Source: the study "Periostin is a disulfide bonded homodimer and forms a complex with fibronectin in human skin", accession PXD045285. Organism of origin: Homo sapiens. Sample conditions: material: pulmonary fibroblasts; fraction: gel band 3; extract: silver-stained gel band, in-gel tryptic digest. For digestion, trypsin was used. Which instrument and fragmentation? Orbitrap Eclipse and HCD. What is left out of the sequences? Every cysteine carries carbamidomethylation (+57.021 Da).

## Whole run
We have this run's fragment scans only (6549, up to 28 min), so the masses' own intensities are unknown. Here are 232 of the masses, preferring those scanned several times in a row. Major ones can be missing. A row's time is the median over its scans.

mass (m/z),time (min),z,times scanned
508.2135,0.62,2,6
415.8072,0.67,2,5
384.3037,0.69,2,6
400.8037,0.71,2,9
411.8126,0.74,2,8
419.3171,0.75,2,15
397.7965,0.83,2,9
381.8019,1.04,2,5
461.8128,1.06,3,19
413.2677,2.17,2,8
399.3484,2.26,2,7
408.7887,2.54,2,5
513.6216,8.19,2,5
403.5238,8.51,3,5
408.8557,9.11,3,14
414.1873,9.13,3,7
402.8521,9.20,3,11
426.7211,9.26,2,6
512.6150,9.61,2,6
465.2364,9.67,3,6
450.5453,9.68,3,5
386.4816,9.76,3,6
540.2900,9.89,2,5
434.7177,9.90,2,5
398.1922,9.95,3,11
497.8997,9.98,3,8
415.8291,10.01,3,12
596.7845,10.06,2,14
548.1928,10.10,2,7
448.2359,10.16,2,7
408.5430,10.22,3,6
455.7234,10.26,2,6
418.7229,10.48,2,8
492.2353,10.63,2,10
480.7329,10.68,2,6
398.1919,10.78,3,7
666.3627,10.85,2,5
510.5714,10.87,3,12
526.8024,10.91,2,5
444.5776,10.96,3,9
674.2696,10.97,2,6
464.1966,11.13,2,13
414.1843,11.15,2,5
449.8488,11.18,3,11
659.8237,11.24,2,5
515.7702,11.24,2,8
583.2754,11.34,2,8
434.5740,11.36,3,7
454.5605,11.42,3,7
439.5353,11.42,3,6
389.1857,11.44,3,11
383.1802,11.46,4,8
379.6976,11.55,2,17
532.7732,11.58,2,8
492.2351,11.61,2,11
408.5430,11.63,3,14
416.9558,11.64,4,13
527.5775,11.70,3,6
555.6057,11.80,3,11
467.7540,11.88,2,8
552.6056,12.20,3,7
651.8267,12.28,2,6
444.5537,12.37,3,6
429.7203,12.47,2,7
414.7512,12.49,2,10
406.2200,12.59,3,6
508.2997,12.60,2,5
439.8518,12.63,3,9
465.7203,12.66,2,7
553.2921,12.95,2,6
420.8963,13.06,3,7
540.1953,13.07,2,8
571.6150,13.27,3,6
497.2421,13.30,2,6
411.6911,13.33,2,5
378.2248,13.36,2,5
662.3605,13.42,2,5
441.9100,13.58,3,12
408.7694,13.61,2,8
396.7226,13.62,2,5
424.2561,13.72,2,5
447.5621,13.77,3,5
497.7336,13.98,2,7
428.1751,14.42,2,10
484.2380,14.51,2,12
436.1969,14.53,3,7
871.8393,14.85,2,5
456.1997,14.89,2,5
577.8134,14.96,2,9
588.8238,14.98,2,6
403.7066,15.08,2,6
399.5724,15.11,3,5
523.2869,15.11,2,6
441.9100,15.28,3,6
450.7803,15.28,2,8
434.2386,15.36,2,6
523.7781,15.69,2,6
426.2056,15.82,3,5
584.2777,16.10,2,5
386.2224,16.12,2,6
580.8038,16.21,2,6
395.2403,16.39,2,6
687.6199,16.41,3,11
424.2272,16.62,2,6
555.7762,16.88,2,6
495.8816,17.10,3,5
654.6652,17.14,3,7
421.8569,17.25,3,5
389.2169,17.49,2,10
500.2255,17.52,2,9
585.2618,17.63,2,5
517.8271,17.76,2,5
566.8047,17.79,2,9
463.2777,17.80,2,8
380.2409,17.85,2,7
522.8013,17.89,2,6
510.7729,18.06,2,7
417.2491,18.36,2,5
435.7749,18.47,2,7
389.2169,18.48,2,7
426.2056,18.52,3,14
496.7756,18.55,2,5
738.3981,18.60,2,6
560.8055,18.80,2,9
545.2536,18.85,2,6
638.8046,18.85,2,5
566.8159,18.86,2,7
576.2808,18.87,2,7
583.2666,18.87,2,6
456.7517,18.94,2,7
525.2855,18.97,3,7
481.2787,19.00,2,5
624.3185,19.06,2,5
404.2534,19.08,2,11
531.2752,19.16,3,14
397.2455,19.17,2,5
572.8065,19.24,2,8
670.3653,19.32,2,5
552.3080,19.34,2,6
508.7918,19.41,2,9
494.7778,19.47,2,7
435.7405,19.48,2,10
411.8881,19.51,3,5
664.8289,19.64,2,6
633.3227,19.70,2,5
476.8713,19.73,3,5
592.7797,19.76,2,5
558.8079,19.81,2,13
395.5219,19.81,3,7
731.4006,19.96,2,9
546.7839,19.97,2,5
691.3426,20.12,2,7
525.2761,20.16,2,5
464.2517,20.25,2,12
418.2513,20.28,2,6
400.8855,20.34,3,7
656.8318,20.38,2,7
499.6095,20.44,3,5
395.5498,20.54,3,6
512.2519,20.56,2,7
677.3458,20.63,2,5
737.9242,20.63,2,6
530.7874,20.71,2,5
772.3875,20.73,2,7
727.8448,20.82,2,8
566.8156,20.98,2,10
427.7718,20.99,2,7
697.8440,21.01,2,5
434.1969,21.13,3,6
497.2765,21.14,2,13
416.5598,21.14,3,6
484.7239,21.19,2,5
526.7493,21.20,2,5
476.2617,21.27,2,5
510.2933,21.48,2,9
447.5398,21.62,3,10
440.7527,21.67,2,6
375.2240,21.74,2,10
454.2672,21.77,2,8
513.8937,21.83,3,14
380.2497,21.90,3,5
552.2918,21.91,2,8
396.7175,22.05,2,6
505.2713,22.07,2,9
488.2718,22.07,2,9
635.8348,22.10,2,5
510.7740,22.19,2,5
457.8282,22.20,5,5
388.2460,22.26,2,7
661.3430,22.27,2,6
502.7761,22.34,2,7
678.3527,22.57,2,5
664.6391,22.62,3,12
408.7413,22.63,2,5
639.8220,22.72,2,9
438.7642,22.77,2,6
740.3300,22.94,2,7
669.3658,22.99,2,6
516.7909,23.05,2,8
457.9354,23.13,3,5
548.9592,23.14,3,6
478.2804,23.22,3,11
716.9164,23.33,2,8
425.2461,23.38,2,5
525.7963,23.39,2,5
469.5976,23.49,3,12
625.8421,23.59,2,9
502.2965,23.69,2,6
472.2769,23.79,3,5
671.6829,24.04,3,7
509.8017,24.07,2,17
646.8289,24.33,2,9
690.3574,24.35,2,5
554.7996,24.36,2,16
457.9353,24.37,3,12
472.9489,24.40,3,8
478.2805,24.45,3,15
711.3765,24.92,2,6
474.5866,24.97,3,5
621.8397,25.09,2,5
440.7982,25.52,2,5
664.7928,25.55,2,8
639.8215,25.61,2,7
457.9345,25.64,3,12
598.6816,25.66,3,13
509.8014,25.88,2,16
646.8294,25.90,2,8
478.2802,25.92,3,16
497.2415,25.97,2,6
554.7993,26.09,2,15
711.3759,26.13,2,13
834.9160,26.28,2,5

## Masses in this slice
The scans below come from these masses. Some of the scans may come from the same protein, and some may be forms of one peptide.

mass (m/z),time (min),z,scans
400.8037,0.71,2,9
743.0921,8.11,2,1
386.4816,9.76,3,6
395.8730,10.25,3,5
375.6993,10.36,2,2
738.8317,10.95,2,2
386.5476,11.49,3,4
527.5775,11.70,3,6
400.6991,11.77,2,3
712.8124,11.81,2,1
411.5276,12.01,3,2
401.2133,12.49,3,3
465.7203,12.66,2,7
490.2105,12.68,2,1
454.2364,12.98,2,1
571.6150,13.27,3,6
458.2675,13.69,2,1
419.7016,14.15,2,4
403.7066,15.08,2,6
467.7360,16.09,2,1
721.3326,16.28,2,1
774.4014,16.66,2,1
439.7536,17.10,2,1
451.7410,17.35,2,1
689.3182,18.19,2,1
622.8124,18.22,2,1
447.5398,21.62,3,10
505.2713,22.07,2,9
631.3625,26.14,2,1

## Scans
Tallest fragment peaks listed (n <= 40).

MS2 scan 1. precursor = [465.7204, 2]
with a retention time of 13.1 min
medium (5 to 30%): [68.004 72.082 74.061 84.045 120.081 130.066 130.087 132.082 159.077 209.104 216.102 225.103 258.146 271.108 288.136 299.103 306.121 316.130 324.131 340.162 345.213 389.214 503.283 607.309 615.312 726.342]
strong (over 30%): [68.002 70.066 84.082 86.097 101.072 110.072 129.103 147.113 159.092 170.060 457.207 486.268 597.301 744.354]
Plausible peptides:
1) WEEPNQK 0.99
From: Complement C3 (C3, Q2UVX4, Bos taurus), a common contaminant
Annotated peaks: 147.11 (y1), 389.21 (y3), 486.27 (y4), 615.31 (y5), 744.35 (y6), 316.13 (b2), 129.10 (y1-H2O), 130.09 (y1-NH3), 258.15 (y2-NH3), 597.30 (y5-H2O), 726.34 (y6-H2O), 288.14 (a2), 457.21 (p-NH3^2), 340.16 (internal PNQ), 70.07 (imm. P), 84.05 (imm. E-H2O), 84.08 (imm. K-NH3), 101.07 (imm. Q), 159.09 (imm. W)

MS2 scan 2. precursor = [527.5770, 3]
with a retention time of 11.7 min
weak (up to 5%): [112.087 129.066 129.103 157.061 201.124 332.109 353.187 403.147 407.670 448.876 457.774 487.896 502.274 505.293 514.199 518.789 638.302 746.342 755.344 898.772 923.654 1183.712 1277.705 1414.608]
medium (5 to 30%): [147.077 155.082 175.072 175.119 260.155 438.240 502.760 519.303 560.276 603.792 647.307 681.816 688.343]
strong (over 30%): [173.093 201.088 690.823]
Plausible peptides:
1) AESSSDEAVADTSRR 0.99
From: Laminin subunit alpha-4 (LAMA4, Q16363)
Annotated peaks: 175.12 (y1), 519.30 (y4), 260.16 (y4^2), 353.19 (y6^2), 438.24 (y8^2), 502.76 (y9^2), 560.28 (y10^2), 603.79 (y11^2), 647.31 (y12^2), 690.82 (y13^2), 755.34 (y14^2), 201.09 (b2), 502.27 (y4-NH3), 688.34 (y6-NH3), 638.30 (y12-H2O^2), 681.82 (y13-H2O^2), 746.34 (y14-H2O^2), 173.09 (a2), 147.08 (internal SS-CO), 157.06 (internal SS-H2O), 175.07 (internal SS), 332.11 (internal SDE), 403.15 (internal SDEA), 112.09 (imm. R-NH3)

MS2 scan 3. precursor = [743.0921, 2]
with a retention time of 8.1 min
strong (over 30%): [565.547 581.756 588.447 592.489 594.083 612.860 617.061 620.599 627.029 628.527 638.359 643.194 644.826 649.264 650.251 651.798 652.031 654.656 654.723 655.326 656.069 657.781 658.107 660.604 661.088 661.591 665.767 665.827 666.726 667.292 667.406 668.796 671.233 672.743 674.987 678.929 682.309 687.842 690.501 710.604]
Plausible peptides: no reliable match

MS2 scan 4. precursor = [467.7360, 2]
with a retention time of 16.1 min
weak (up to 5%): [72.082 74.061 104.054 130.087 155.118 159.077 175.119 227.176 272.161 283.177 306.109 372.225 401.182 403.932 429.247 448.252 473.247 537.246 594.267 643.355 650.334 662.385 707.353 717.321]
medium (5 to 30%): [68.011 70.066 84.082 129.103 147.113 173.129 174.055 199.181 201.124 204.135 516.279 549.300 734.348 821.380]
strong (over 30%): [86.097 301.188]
Plausible peptides:
1) LSW[Dioxidation]SGAPGK 0.90
From: Collagen alpha-1(XII) chain (COL12A1, Q99715)
Annotated peaks: 147.11 (y1), 204.14 (y2), 301.19 (y3), 372.23 (y4), 429.25 (y5), 516.28 (y6), 734.35 (y7), 821.38 (y8), 201.12 (b2), 129.10 (y1-H2O), 130.09 (y1-NH3), 283.18 (y3-H2O), 717.32 (y7-NH3), 401.18 (b3-H2O), 173.13 (a2), 306.11 (internal SW[Dioxidation]), 70.07 (imm. P), 84.08 (imm. K-NH3), 86.10 (imm. L/I)

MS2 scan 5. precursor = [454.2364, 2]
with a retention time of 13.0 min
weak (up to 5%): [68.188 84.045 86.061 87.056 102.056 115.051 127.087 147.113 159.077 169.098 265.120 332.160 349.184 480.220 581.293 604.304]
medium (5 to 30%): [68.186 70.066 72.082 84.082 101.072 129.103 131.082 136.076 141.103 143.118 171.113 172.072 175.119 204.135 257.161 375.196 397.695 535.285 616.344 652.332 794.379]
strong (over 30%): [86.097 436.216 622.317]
Plausible peptides:
1) IGEKW[Trp->Kynurenin]DR 0.35
From: Fibronectin (FN1, P02751), if the peptide is right
Annotated peaks: 175.12 (y1), 480.22 (y3), 794.38 (y6), 397.70 (y6^2), 171.11 (b2), 143.12 (a2), 84.05 (imm. E-H2O), 84.08 (imm. K-NH3), 86.10 (imm. L/I), 102.06 (imm. E)

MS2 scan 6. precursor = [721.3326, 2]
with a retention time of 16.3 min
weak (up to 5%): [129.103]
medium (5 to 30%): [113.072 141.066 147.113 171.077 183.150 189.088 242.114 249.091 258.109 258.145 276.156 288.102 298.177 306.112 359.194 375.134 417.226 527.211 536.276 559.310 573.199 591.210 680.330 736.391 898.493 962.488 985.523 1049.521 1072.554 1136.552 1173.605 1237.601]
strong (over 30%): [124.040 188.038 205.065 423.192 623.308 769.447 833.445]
Plausible peptides:
1) GM[Oxidation]TSSEPISIM[Oxidation]EK 0.99
From: Collagen alpha-1(XII) chain (COL12A1, Q99715)
Annotated peaks: 147.11 (y1), 276.16 (y2), 423.19 (y3), 536.28 (y4), 623.31 (y5), 736.39 (y6), 833.45 (y7), 417.23 (y7^2), 962.49 (y8), 1049.52 (y9), 1136.55 (y10), 1237.60 (y11), 205.07 (b2), 306.11 (b3), 129.10 (y1-H2O), 258.15 (y2-H2O), 359.19 (y3-CH4SO), 559.31 (y5-CH4SO), 769.45 (y7-CH4SO), 898.49 (y8-CH4SO), 985.52 (y9-CH4SO), 1072.55 (y10-CH4SO), 1173.61 (y11-CH4SO), 141.07 (b2-CH4SO), 242.11 (b3-CH4SO), 288.10 (b3-H2O), 375.13 (b4-H2O), 591.21 (b6-H2O), 171.08 (internal TS-H2O), 189.09 (internal TS), 249.09 (internal M[Oxidation]T), 298.18 (internal PIS)

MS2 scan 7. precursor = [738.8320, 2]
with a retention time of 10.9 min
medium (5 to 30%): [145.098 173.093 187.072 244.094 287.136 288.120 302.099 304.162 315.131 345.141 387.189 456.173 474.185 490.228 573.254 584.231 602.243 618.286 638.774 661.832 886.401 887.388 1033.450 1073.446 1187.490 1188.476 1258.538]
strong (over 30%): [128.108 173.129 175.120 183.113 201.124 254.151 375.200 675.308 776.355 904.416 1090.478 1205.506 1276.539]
Plausible peptides:
1) VTADGEQTGQDAER 0.99
From: Laminin subunit alpha-2 (LAMA2, P24043)
Annotated peaks: 175.12 (y1), 304.16 (y2), 375.20 (y3), 490.23 (y4), 618.29 (y5), 675.31 (y6), 776.36 (y7), 904.42 (y8), 1033.45 (y9), 1090.48 (y10), 1205.51 (y11), 1276.54 (y12), 638.77 (y12^2), 201.12 (b2), 387.19 (b4), 573.25 (b6), 287.14 (y2-NH3), 886.40 (y8-H2O), 887.39 (y8-NH3), 1073.45 (y10-NH3), 1187.49 (y11-H2O), 1188.48 (y11-NH3), 1258.54 (y12-H2O), 183.11 (b2-H2O), 254.15 (b3-H2O), 173.13 (a2), 145.10 (internal TA-CO), 173.09 (internal TA), 187.07 (internal AD), 244.09 (internal QD), 288.12 (internal TAD), 302.10 (internal DGE), 315.13 (internal GEQ), 345.14 (internal TADG)

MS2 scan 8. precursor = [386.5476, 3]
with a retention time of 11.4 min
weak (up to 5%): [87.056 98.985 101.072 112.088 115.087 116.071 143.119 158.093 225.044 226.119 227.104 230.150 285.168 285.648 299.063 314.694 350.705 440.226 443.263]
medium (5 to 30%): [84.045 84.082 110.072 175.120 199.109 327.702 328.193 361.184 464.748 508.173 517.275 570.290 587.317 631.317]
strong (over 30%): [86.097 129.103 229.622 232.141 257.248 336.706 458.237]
Plausible peptides:
1) TKKDNIPEGR 0.99
From: Complement C3 (C3, Q2UVX4, Bos taurus), a common contaminant
Annotated peaks: 175.12 (y1), 232.14 (y2), 361.18 (y3), 458.24 (y4), 229.62 (y4^2), 464.75 (y8^2), 230.15 (b2), 587.32 (b5), 350.71 (b6^2), 158.09 (y1-NH3), 440.23 (y4-H2O), 570.29 (b5-NH3), 285.65 (b5-NH3^2), 199.11 (internal PE-CO), 227.10 (internal PE), 84.05 (imm. E-H2O), 84.08 (imm. K-NH3), 86.10 (imm. L/I), 87.06 (imm. N), 112.09 (imm. R-NH3)

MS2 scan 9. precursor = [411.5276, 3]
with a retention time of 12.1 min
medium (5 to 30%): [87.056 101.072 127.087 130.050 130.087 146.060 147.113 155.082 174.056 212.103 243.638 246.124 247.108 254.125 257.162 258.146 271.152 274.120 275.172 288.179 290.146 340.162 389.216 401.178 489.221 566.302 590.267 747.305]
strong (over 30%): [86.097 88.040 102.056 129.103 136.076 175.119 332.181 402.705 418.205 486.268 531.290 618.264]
Relative to scan 1, the neutral mass is about 302.13 Da heavier. Recurring here: that scan's y1, y3 and y4. Shifted by that mass: that scan's b2 to 618.26 (b4 here).
Plausible peptides:
1) NRW[Dioxidation]EEPNQK 0.90
From: Complement C3 (C3, Q2UVX4, Bos taurus), a common contaminant
Annotated peaks: 147.11 (y1), 275.17 (y2), 389.22 (y3), 486.27 (y4), 243.64 (y4^2), 271.15 (b2), 489.22 (b3), 618.26 (b4), 747.31 (b5), 129.10 (y1-H2O), 130.09 (y1-NH3), 257.16 (y2-H2O), 258.15 (y2-NH3), 254.13 (b2-NH3), 87.06 (a1), 590.27 (a4), 340.16 (internal PNQ), 101.07 (imm. Q), 102.06 (imm. E)

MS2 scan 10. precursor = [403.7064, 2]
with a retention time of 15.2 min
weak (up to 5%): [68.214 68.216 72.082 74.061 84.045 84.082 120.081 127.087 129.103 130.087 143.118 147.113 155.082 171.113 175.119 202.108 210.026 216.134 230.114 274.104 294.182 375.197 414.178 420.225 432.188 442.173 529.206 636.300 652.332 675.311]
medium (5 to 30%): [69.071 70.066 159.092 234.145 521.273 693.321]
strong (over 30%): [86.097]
Plausible peptides:
1) IGDTWSK 0.99
From: Fibronectin (FN1, P02751)
Annotated peaks: 147.11 (y1), 234.15 (y2), 420.23 (y3), 521.27 (y4), 636.30 (y5), 693.32 (y6), 171.11 (b2), 129.10 (y1-H2O), 130.09 (y1-NH3), 216.13 (y2-H2O), 675.31 (y6-H2O), 143.12 (a2), 274.10 (internal GDT), 74.06 (imm. T), 84.08 (imm. K-NH3), 86.10 (imm. L/I), 159.09 (imm. W)

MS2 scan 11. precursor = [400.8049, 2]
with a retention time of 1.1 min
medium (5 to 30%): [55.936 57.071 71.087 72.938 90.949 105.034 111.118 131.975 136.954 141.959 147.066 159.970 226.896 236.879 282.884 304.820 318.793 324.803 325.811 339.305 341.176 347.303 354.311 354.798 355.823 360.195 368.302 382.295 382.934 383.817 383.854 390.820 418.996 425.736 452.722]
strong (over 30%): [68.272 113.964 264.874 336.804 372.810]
Plausible peptides: no reliable match

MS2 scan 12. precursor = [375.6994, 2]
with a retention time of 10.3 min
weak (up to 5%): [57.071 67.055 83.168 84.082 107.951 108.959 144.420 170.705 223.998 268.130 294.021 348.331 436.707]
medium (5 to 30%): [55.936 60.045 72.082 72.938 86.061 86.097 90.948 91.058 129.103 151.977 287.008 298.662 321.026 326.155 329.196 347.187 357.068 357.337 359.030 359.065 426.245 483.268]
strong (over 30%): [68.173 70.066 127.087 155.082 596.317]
Plausible peptides:
1) GPP[Oxidation]GPPGR 0.90
From: Collagen alpha-2(I) chain (COL1A2, P08123) (or a close relative)
Annotated peaks: 329.20 (y3), 426.25 (y4), 483.27 (y5), 596.32 (y6), 298.66 (y6^2), 347.19 (y7^2), 155.08 (b2), 268.13 (b3), 127.09 (a2), 70.07 (imm. P)

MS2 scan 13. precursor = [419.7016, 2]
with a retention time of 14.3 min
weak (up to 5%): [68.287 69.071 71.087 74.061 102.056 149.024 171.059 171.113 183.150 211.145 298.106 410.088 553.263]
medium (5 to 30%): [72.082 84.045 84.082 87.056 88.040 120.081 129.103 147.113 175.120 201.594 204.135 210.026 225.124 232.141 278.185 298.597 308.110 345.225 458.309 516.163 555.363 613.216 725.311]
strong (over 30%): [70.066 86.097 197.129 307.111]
Relative to scan 10, this peptide measures about 31.99 Da heavier. Recurring here: that scan's b2 and y1. Shifted by that mass: scan 10's y4 to 553.26, y6 to 725.31.
Plausible peptides:
1) IGDTW[Dioxidation]SK 0.60
From: Fibronectin (FN1, P02751), if the peptide is right
Annotated peaks: 147.11 (y1), 553.26 (y4), 725.31 (y6), 171.11 (b2), 129.10 (y1-H2O), 74.06 (imm. T), 84.08 (imm. K-NH3), 86.10 (imm. L/I), 88.04 (imm. D)

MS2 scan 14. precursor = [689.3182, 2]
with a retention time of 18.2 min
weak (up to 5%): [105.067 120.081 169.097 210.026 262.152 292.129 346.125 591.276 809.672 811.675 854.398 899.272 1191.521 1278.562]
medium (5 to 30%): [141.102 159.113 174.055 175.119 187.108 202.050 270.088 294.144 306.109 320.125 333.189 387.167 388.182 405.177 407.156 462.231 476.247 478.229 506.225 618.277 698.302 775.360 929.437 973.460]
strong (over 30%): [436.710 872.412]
Plausible peptides:
1) VSW[Dioxidation]TPPSDSVDR 0.90
From: Collagen alpha-1(XII) chain (COL12A1, Q99715)
Annotated peaks: 175.12 (y1), 476.25 (y4), 591.28 (y5), 775.36 (y7), 388.18 (y7^2), 872.41 (y8), 436.71 (y8^2), 973.46 (y9), 1191.52 (y10), 1278.56 (y11), 187.11 (b2), 405.18 (b3), 506.23 (b4), 854.40 (y8-H2O), 478.23 (y9-H2O^2), 169.10 (b2-H2O), 387.17 (b3-H2O), 159.11 (a2), 292.13 (internal W[Dioxidation]T-CO), 306.11 (internal SW[Dioxidation]), 320.13 (internal W[Dioxidation]T), 407.16 (internal SW[Dioxidation]T)

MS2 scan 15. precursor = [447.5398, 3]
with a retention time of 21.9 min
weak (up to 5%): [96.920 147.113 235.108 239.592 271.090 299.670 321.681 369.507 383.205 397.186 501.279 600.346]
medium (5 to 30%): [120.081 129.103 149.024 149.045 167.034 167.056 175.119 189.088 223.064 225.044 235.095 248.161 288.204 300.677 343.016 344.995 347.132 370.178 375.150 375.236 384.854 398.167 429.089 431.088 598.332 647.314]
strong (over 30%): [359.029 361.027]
Plausible peptides: no confident match

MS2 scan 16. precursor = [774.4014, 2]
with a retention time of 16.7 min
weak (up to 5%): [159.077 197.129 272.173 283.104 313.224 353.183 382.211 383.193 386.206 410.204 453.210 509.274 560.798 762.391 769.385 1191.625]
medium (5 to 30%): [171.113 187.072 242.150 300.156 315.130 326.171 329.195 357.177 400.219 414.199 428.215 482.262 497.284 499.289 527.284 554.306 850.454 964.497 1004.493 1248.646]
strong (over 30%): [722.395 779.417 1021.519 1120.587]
Plausible peptides:
1) GEIGAVGNAGPAGPAGPR 0.99
From: Collagen alpha-2(I) chain (COL1A2, P08123)
Annotated peaks: 272.17 (y2), 329.20 (y3), 497.28 (y5), 554.31 (y6), 722.40 (y8), 779.42 (y9), 850.45 (y10), 964.50 (y11), 1021.52 (y12), 1120.59 (y13), 560.80 (y13^2), 1191.63 (y14), 1248.65 (y15), 187.07 (b2), 300.16 (b3), 357.18 (b4), 428.22 (b5), 527.28 (b6), 769.39 (b9), 762.39 (y9-NH3), 1004.49 (y12-NH3), 410.20 (b5-H2O), 509.27 (b6-H2O), 159.08 (a2), 400.22 (a5), 499.29 (a6), 171.11 (internal IG), 242.15 (internal IGA)

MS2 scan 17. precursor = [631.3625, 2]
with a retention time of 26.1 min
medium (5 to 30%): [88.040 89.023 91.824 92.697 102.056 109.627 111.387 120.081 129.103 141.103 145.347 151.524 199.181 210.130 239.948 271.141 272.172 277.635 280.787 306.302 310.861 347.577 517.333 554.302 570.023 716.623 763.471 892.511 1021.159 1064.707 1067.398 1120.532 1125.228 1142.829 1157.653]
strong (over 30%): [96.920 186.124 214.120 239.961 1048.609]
Plausible peptides:
1) NVGVEVFSLGIK 0.85
From: Collagen alpha-1(XII) chain (COL12A1, Q99715)
Annotated peaks: 517.33 (y5), 763.47 (y7), 892.51 (y8), 1048.61 (y10), 214.12 (b2), 271.14 (b3), 129.10 (y1-H2O), 186.12 (a2), 102.06 (imm. E), 120.08 (imm. F)

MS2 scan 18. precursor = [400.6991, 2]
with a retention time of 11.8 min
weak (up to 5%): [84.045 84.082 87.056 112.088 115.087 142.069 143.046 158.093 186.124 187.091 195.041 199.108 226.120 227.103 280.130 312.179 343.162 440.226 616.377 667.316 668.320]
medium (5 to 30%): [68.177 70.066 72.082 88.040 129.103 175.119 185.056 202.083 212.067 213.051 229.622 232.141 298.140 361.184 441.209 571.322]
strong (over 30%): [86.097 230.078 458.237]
Relative to scan 8, the neutral mass is about 357.24 Da lighter. Shared peaks include that scan's y1, y2, y3, y4 and y4^2. Shifted by that mass: that scan's b5 to 230.08 (b2 here).
Plausible peptides:
1) DNIPEGR 0.98
From: Complement C3 (C3, Q2UVX4, Bos taurus), a common contaminant
Annotated peaks: 175.12 (y1), 232.14 (y2), 361.18 (y3), 458.24 (y4), 229.62 (y4^2), 571.32 (y5), 230.08 (b2), 343.16 (b3), 158.09 (y1-NH3), 440.23 (y4-H2O), 441.21 (y4-NH3), 212.07 (b2-H2O), 213.05 (b2-NH3), 88.04 (a1), 202.08 (a2), 199.11 (internal PE-CO), 227.10 (internal PE), 70.07 (imm. P), 84.05 (imm. E-H2O), 86.10 (imm. L/I), 87.06 (imm. N), 112.09 (imm. R-NH3)

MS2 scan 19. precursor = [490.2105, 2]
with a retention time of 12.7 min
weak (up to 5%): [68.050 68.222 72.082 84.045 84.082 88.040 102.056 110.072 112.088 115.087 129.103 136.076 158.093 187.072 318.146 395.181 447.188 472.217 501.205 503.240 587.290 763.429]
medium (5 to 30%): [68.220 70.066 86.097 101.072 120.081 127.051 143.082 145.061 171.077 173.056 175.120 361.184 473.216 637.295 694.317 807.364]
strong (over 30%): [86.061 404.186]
Plausible peptides:
1) GDP[Oxidation]GFEGER 0.90
From: Collagen alpha-1(VI) chain (COL6A1, P12109)
Annotated peaks: 175.12 (y1), 361.18 (y3), 637.30 (y5), 694.32 (y6), 807.36 (y7), 404.19 (y7^2), 173.06 (b2), 158.09 (y1-NH3), 472.22 (y4-H2O), 395.18 (y7-H2O^2), 145.06 (a2), 143.08 (internal P[Oxidation]G-CO), 171.08 (internal P[Oxidation]G), 187.07 (internal EG), 318.15 (internal P[Oxidation]GF), 447.19 (internal P[Oxidation]GFE), 70.07 (imm. P), 84.05 (imm. E-H2O), 88.04 (imm. D), 102.06 (imm. E), 112.09 (imm. R-NH3), 120.08 (imm. F)

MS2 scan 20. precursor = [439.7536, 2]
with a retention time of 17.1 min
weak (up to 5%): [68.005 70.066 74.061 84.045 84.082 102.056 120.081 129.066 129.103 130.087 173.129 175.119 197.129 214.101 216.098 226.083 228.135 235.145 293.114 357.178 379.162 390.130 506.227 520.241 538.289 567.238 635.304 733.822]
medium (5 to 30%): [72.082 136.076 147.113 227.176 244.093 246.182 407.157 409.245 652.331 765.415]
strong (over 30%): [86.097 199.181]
Plausible peptides: no confident match

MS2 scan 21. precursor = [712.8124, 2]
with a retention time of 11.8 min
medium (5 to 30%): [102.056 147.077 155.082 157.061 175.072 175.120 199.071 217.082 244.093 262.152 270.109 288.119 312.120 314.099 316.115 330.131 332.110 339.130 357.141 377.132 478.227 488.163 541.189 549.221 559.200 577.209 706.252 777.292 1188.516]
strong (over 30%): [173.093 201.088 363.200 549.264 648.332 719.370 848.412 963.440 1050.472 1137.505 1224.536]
Compared with scan 2, the neutral mass is about 156.10 Da lighter. Shared peaks include scan 2's b2 and y1. Moved by the same mass: scan 2's y4 to 363.20 (y3 here).
Plausible peptides:
1) AESSSDEAVADTSR 0.99
From: Laminin subunit alpha-4 (LAMA4, Q16363)
Annotated peaks: 175.12 (y1), 262.15 (y2), 363.20 (y3), 478.23 (y4), 549.26 (y5), 648.33 (y6), 719.37 (y7), 848.41 (y8), 963.44 (y9), 1050.47 (y10), 1137.51 (y11), 1224.54 (y12), 201.09 (b2), 288.12 (b3), 577.21 (b6), 706.25 (b7), 777.29 (b8), 270.11 (b3-H2O), 357.14 (b4-H2O), 559.20 (b6-H2O), 173.09 (a2), 147.08 (internal SS-CO), 157.06 (internal SS-H2O), 175.07 (internal SS), 199.07 (internal ES-H2O), 217.08 (internal ES), 314.10 (internal SDE-H2O), 316.12 (internal DEA), 332.11 (internal SDE), 377.13 (internal SSSD), 102.06 (imm. E)

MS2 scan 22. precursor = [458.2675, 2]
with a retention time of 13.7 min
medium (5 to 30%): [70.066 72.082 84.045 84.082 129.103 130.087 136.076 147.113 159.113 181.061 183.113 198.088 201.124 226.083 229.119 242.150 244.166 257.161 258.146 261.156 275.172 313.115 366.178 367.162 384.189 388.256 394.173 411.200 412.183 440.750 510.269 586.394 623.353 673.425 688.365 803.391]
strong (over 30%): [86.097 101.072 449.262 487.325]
Plausible peptides:
1) QNSVVLQK 0.99
From: Collagen alpha-1(XII) chain (COL12A1, Q99715)
Annotated peaks: 147.11 (y1), 275.17 (y2), 388.26 (y3), 487.33 (y4), 244.17 (y4^2), 586.39 (y5), 673.43 (y6), 129.10 (y1-H2O), 130.09 (y1-NH3), 257.16 (y2-H2O), 258.15 (y2-NH3), 226.08 (b2-NH3), 313.12 (b3-NH3), 411.20 (b4-H2O), 412.18 (b4-NH3), 510.27 (b5-H2O), 623.35 (b6-H2O), 101.07 (a1), 449.26 (p-H2O^2), 242.15 (internal LQ), 72.08 (imm. V), 84.05 (imm. Q-NH3), 84.08 (imm. K-NH3), 86.10 (imm. L/I)

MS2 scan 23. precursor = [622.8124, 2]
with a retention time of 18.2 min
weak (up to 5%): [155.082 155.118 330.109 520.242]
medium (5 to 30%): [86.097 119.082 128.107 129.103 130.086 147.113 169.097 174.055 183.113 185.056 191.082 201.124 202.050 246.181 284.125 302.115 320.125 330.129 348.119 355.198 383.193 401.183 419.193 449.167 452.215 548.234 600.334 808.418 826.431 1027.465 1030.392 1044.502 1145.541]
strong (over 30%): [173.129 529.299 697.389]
Plausible peptides:
1) VTW[Dioxidation]EPAPGEVK 0.90
From: Collagen alpha-1(XII) chain (COL12A1, Q99715)
Annotated peaks: 147.11 (y1), 246.18 (y2), 529.30 (y5), 600.33 (y6), 697.39 (y7), 826.43 (y8), 1044.50 (y9), 1145.54 (y10), 201.12 (b2), 419.19 (b3), 548.23 (b4), 129.10 (y1-H2O), 130.09 (y1-NH3), 808.42 (y8-H2O), 1027.47 (y9-NH3), 183.11 (b2-H2O), 401.18 (b3-H2O), 173.13 (a2), 520.24 (a4), 155.08 (internal PG), 169.10 (internal PA), 284.13 (internal PGE), 302.12 (internal TW[Dioxidation]-H2O), 320.13 (internal TW[Dioxidation]), 330.11 (internal W[Dioxidation]E-H2O), 348.12 (internal W[Dioxidation]E), 383.19 (internal PGEV), 449.17 (internal TW[Dioxidation]E), 452.22 (internal PAPGE)

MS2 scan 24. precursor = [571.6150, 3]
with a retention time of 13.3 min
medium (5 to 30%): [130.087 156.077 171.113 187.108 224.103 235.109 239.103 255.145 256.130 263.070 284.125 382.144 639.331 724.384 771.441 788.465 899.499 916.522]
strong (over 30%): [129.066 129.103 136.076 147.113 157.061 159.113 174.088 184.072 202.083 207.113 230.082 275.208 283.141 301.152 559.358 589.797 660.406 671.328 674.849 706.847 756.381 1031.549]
Plausible peptides:
1) NSVAYM[Oxidation]DQQTGNLKK 0.99
From: Collagen alpha-1(I) chain (COL1A1, P02452)
Annotated peaks: 147.11 (y1), 275.21 (y2), 559.36 (y5), 660.41 (y6), 788.47 (y7), 916.52 (y8), 1031.55 (y9), 589.80 (y10^2), 671.33 (y11^2), 706.85 (y12^2), 756.38 (y13^2), 202.08 (b2), 301.15 (b3), 129.10 (y1-H2O), 130.09 (y1-NH3), 771.44 (y7-NH3), 899.50 (y8-NH3), 639.33 (y11-CH4SO^2), 674.85 (y12-CH4SO^2), 724.38 (y13-CH4SO^2), 184.07 (b2-H2O), 283.14 (b3-H2O), 284.13 (b3-NH3), 174.09 (a2), 159.11 (internal SV-CO), 171.11 (internal VA), 187.11 (internal SV), 207.11 (internal AY-CO), 235.11 (internal AY), 263.07 (internal M[Oxidation]D), 382.14 (internal AYM[Oxidation]), 136.08 (imm. Y)

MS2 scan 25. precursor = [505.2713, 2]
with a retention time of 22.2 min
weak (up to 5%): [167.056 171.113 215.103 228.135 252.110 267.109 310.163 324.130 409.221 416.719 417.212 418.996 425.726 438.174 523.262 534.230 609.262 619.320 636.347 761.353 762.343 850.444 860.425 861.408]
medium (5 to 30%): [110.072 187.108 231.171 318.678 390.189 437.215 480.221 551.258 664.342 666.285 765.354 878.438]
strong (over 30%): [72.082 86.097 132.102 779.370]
Plausible peptides: unassigned

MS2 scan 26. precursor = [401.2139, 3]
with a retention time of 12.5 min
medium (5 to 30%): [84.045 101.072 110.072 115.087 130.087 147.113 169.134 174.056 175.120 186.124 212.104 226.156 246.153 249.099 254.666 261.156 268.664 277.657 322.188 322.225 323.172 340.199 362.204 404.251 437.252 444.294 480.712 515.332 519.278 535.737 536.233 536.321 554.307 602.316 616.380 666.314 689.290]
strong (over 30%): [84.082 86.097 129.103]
Plausible peptides:
1) KPNPVM[Oxidation]N[Deamidated]GSIK 0.99
From: Sushi, von Willebrand factor type A, EGF and pentraxin domain-containing protein 1 (SVEP1, Q4LDE5)
Annotated peaks: 147.11 (y1), 404.25 (y4), 519.28 (y5), 666.31 (y6), 226.16 (b2), 340.20 (b3), 437.25 (b4), 536.32 (b5), 268.66 (b5^2), 129.10 (y1-H2O), 130.09 (y1-NH3), 602.32 (y6-CH4SO), 322.19 (b3-H2O), 323.17 (b3-NH3), 212.10 (internal PN), 84.08 (imm. K-NH3), 86.10 (imm. L/I)

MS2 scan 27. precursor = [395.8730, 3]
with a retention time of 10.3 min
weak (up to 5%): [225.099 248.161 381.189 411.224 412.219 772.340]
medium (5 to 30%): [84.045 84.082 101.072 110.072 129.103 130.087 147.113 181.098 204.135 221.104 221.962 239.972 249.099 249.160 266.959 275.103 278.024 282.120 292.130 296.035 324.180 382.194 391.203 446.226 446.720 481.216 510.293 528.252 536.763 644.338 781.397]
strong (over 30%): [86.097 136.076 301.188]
Plausible peptides:
1) LYQHSQQPGK 0.99
From: Latent-transforming growth factor beta-binding protein 1 (LTBP1, Q14766)
Annotated peaks: 147.11 (y1), 204.14 (y2), 301.19 (y3), 644.34 (y6), 781.40 (y7), 391.20 (y7^2), 536.76 (y9^2), 129.10 (y1-H2O), 130.09 (y1-NH3), 412.22 (y4-NH3), 382.19 (y7-H2O^2), 446.23 (y8-H2O^2), 446.72 (y8-NH3^2), 528.25 (y9-NH3^2), 249.16 (a2), 225.10 (internal HS), 292.13 (internal YQ), 481.22 (internal QHSQ), 84.05 (imm. Q-NH3), 84.08 (imm. K-NH3), 86.10 (imm. L/I), 101.07 (imm. Q), 110.07 (imm. H), 136.08 (imm. Y)

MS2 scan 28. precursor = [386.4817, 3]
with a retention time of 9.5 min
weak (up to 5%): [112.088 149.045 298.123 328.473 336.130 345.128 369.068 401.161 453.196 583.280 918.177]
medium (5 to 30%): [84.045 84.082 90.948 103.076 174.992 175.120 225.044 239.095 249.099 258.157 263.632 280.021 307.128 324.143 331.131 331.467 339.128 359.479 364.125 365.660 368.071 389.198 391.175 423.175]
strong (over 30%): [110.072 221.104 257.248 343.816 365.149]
Plausible peptides:
1) [Gln->pyro-Glu]-QHDM[Oxidation]GHM[Oxidation]MR 0.50
2) [Gln->pyro-Glu]-QHDM[Oxidation]GHMM[Oxidation]R 0.45
From: Fibronectin (FN1, P02751)
Annotated peaks (first sequence): 175.12 (y1), 453.20 (y3), 324.14 (y5^2), 249.10 (b2), 364.13 (b3), 389.20 (y3-CH4SO), 583.28 (y5-CH4SO), 84.05 (a1), 221.10 (a2), 336.13 (a3), 365.15 (p-CH4SO^3), 110.07 (imm. H), 112.09 (imm. R-NH3)

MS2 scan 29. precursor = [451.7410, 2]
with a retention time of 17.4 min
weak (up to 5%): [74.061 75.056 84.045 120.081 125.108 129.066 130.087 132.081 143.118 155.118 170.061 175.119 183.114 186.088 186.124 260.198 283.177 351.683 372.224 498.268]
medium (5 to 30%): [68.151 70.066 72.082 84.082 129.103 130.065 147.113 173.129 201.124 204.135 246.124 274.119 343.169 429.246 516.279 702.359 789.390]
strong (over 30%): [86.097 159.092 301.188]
Relative to scan 4, the neutral mass is about 31.99 Da lighter. Shared peaks include that scan's b2, y1, y2, y3, y4, y5 and y6. Shifted by that mass: scan 4's y7 to 702.36, y8 to 789.39.
Plausible peptides:
1) LSWSGAPGK 0.99
From: Collagen alpha-1(XII) chain (COL12A1, Q99715)
Annotated peaks: 147.11 (y1), 204.14 (y2), 301.19 (y3), 372.22 (y4), 429.25 (y5), 516.28 (y6), 702.36 (y7), 351.68 (y7^2), 789.39 (y8), 201.12 (b2), 129.10 (y1-H2O), 130.09 (y1-NH3), 186.12 (y2-H2O), 283.18 (y3-H2O), 498.27 (y6-H2O), 343.17 (y7-NH3^2), 183.11 (b2-H2O), 173.13 (a2), 129.07 (internal GA), 246.12 (internal SW-CO), 274.12 (internal SW), 70.07 (imm. P), 84.08 (imm. K-NH3), 86.10 (imm. L/I), 159.09 (imm. W)

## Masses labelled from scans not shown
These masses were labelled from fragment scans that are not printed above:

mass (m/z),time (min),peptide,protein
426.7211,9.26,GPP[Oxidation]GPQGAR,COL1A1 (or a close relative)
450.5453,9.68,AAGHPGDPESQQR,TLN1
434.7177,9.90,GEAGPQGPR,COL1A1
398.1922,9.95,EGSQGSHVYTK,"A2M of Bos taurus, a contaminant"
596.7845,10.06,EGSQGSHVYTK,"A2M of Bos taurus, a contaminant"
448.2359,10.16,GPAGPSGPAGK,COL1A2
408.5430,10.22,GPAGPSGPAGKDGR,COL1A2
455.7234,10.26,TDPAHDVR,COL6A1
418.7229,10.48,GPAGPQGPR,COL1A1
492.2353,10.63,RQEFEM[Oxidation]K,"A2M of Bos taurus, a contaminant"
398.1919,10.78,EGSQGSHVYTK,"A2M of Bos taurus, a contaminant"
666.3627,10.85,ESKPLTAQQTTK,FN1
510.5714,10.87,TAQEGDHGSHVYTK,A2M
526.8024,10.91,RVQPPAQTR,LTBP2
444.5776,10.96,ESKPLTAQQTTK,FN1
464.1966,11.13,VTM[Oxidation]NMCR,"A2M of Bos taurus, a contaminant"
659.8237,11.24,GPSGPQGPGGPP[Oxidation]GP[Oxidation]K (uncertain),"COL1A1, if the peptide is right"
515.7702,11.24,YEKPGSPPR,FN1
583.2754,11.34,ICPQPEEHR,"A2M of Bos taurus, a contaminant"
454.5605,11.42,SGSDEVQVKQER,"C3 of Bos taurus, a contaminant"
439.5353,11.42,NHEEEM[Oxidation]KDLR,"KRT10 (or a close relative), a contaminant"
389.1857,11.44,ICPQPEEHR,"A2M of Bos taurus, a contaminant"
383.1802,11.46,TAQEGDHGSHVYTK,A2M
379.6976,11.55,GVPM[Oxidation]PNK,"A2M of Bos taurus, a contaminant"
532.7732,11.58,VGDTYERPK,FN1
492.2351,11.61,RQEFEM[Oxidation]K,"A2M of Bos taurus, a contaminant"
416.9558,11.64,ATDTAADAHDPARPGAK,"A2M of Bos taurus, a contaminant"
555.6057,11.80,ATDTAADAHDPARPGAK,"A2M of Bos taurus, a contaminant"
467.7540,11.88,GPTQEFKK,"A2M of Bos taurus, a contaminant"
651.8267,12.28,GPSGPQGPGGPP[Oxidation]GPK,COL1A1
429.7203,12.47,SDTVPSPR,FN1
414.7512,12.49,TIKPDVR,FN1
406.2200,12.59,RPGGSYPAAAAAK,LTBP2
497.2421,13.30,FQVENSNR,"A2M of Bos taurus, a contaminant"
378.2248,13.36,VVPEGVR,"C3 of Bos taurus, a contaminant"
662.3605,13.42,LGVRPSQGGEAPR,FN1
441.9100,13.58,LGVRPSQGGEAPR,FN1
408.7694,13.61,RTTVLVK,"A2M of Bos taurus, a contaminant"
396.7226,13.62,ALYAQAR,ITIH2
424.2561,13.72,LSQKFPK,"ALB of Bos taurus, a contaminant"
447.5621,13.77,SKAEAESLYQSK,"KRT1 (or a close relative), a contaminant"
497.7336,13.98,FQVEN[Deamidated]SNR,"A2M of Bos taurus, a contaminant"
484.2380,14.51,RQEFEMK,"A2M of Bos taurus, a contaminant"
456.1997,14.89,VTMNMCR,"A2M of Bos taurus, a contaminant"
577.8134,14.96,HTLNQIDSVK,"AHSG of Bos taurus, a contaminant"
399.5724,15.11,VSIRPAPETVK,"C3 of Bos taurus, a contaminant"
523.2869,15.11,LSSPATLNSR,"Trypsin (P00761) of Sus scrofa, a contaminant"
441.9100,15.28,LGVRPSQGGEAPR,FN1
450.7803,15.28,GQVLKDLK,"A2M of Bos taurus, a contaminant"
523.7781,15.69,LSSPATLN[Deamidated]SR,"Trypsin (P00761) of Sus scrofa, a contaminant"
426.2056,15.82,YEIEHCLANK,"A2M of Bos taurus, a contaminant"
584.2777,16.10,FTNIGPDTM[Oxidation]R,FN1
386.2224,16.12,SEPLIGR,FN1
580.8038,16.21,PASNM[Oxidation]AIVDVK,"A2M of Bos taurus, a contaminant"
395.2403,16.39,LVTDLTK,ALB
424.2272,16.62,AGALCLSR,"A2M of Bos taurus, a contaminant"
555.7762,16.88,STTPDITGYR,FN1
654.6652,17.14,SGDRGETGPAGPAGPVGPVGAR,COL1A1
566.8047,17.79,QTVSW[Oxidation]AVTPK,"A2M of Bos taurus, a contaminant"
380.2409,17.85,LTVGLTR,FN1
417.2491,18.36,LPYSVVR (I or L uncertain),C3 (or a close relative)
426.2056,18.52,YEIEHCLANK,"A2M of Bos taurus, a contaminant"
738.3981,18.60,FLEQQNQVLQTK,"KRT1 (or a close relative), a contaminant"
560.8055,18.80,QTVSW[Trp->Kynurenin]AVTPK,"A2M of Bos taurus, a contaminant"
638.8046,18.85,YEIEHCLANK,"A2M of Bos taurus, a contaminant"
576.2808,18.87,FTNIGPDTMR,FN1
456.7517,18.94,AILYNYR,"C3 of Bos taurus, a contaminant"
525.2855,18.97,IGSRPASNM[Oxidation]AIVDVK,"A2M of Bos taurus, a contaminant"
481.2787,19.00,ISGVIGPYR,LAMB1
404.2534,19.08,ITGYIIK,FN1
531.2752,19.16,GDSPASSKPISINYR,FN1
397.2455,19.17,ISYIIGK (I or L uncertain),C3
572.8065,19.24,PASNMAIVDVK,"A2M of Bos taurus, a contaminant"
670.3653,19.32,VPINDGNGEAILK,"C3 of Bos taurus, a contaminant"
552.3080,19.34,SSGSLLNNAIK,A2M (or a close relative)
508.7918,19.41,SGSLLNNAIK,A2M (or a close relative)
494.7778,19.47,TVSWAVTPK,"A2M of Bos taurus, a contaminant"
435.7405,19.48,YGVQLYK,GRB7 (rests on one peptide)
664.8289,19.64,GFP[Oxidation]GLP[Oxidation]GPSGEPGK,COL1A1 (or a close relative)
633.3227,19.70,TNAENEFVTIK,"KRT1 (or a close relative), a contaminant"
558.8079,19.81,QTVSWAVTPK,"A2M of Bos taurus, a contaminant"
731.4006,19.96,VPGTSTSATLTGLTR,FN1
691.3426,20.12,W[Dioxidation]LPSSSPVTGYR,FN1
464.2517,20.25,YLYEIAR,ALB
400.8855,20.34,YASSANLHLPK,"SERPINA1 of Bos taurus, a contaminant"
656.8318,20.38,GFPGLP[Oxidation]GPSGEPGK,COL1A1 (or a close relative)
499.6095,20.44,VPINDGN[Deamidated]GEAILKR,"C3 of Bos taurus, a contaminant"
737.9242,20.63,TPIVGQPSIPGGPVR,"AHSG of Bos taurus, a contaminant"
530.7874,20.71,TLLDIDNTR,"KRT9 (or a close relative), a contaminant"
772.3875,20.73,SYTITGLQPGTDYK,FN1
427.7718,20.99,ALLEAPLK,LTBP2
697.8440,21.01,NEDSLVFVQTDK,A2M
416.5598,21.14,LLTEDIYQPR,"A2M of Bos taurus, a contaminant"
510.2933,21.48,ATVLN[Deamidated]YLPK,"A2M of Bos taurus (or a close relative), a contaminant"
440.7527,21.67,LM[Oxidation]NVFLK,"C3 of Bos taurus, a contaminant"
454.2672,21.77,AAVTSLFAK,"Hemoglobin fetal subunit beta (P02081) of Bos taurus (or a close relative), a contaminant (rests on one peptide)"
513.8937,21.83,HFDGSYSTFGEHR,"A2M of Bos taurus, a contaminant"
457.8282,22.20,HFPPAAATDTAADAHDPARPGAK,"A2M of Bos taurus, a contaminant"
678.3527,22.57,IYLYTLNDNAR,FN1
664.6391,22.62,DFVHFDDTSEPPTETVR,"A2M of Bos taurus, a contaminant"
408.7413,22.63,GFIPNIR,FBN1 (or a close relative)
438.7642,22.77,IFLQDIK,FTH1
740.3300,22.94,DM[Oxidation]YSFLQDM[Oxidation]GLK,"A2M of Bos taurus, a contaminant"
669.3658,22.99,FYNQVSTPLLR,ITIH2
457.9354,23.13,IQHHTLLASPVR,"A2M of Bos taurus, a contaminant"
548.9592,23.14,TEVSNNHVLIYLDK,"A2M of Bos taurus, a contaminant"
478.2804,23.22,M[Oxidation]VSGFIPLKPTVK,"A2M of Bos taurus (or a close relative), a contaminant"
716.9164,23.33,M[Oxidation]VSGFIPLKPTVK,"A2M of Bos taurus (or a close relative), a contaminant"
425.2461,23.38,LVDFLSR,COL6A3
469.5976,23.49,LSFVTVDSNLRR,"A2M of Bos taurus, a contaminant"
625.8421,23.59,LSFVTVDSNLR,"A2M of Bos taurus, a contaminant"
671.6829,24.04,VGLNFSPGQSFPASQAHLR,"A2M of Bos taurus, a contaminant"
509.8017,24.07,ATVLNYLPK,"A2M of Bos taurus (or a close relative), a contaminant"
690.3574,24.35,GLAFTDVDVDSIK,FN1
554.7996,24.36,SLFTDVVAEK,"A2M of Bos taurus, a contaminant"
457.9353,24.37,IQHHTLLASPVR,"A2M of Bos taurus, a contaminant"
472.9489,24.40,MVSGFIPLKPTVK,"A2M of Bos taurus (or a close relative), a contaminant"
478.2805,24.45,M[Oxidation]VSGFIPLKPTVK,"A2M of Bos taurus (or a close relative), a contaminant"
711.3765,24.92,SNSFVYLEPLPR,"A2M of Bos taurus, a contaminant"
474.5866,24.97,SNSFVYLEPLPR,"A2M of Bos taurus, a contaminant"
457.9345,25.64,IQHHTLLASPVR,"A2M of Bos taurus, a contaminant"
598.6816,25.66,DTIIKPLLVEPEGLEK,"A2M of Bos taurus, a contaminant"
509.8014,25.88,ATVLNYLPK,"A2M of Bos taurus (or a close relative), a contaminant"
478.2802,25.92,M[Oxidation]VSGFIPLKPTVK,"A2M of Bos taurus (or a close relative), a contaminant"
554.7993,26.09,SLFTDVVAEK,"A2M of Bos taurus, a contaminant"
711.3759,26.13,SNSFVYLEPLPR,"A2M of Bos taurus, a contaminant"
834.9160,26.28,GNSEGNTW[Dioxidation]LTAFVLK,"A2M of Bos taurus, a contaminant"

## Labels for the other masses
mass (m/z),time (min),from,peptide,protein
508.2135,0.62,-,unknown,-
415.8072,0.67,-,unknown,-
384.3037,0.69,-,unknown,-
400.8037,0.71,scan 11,unknown,-
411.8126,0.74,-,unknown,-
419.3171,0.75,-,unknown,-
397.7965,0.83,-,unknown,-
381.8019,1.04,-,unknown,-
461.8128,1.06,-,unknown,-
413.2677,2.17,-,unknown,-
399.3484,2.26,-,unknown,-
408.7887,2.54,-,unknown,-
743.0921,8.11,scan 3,unknown,-
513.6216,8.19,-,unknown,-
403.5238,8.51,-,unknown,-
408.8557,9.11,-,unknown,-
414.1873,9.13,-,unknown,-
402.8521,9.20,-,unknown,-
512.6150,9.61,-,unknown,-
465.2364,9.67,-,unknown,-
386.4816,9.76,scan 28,[Gln->pyro-Glu]-QHDM[Oxidation]GHM[Oxidation]MR (site uncertain),FN1
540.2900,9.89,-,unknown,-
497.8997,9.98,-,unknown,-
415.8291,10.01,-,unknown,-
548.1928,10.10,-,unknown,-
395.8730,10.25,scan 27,LYQHSQQPGK,LTBP1
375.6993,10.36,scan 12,GPP[Oxidation]GPPGR,COL1A2 (or a close relative)
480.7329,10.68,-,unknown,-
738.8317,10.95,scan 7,VTADGEQTGQDAER,LAMA2
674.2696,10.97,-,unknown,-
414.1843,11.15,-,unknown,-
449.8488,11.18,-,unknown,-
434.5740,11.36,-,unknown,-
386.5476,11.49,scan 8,TKKDNIPEGR,"C3 of Bos taurus, a contaminant"
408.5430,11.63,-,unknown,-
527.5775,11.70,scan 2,AESSSDEAVADTSRR,LAMA4
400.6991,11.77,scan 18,DNIPEGR,"C3 of Bos taurus, a contaminant"
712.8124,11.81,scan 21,AESSSDEAVADTSR,LAMA4
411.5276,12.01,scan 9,NRW[Dioxidation]EEPNQK,"C3 of Bos taurus, a contaminant"
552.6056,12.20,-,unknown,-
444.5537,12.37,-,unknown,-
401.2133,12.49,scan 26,KPNPVM[Oxidation]N[Deamidated]GSIK,SVEP1
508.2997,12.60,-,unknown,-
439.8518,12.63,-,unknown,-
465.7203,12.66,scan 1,WEEPNQK,"C3 of Bos taurus, a contaminant"
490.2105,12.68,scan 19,GDP[Oxidation]GFEGER,COL6A1
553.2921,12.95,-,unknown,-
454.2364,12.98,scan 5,IGEKW[Trp->Kynurenin]DR (only a guess),"FN1, if the peptide is right"
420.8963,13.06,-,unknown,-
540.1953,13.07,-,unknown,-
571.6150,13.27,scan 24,NSVAYM[Oxidation]DQQTGNLKK,COL1A1
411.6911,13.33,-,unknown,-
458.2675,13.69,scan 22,QNSVVLQK,COL12A1
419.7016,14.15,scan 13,IGDTW[Dioxidation]SK (uncertain),"FN1, if the peptide is right"
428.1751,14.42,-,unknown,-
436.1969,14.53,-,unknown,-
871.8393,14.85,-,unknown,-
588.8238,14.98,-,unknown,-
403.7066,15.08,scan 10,IGDTWSK,FN1
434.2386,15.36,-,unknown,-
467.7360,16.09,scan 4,LSW[Dioxidation]SGAPGK,COL12A1
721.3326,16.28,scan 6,GM[Oxidation]TSSEPISIM[Oxidation]EK,COL12A1
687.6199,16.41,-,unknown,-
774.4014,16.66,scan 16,GEIGAVGNAGPAGPAGPR,COL1A2
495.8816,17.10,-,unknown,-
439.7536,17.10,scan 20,unknown,-
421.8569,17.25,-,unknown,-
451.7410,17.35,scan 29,LSWSGAPGK,COL12A1
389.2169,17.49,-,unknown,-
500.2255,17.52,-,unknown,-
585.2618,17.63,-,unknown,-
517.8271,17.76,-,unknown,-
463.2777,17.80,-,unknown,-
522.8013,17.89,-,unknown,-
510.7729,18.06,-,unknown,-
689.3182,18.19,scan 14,VSW[Dioxidation]TPPSDSVDR,COL12A1
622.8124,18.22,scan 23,VTW[Dioxidation]EPAPGEVK,COL12A1
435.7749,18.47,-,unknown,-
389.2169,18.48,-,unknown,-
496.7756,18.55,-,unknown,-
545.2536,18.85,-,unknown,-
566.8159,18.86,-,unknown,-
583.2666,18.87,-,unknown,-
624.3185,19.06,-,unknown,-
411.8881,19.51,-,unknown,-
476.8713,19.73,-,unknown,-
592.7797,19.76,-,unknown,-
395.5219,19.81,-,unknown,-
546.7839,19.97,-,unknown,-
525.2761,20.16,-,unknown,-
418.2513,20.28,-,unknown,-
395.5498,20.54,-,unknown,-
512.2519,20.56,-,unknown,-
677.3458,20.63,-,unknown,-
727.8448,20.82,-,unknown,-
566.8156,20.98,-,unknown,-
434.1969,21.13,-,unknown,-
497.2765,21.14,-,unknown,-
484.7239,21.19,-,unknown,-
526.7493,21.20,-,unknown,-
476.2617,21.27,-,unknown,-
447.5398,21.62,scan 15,unknown,-
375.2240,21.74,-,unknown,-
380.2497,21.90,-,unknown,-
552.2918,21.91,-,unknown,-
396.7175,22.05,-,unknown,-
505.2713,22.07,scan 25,unknown,-
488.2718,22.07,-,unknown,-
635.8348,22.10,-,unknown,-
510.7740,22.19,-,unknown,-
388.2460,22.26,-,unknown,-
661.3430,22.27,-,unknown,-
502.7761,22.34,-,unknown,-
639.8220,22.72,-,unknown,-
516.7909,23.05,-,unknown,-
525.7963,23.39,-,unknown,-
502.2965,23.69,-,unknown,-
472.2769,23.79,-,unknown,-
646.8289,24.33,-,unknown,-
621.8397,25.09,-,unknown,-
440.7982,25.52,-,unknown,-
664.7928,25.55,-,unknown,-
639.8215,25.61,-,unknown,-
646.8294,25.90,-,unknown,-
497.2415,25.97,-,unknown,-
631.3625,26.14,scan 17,NVGVEVFSLGIK,COL12A1

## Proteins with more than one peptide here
- Scans 1, 8, 9 and 18: 4 peptides of Complement C3 (C3, Q2UVX4, Bos taurus), a common contaminant. These scans cover residues 424-433 and 1217-1225 of its 1661 residues.
- Scans 2 and 21: 2 peptides of Laminin subunit alpha-4 (LAMA4, Q16363). These scans cover residues 683-697 of its 1823 residues.
- Scans 4, 6, 14, 17, 22, 23 and 29: 6 peptides of Collagen alpha-1(XII) chain (COL12A1, Q99715). These scans cover residues 266-277, 409-421, 832-840, 1105-1115, 1403-1414 and 1805-1812 of its 3063 residues.
- Scans 10 and 28: 2 peptides of Fibronectin (FN1, P02751). These scans cover residues 242-248 and 487-495 of its 2477 residues. Scans 5 and 13 may belong here too.
- Scans 12 and 16: 2 peptides of Collagen alpha-2(I) chain (COL1A2, P08123). These scans cover residues 45-52 and 265-282 of its 1366 residues. 1 of the peptides could also come from a close relative.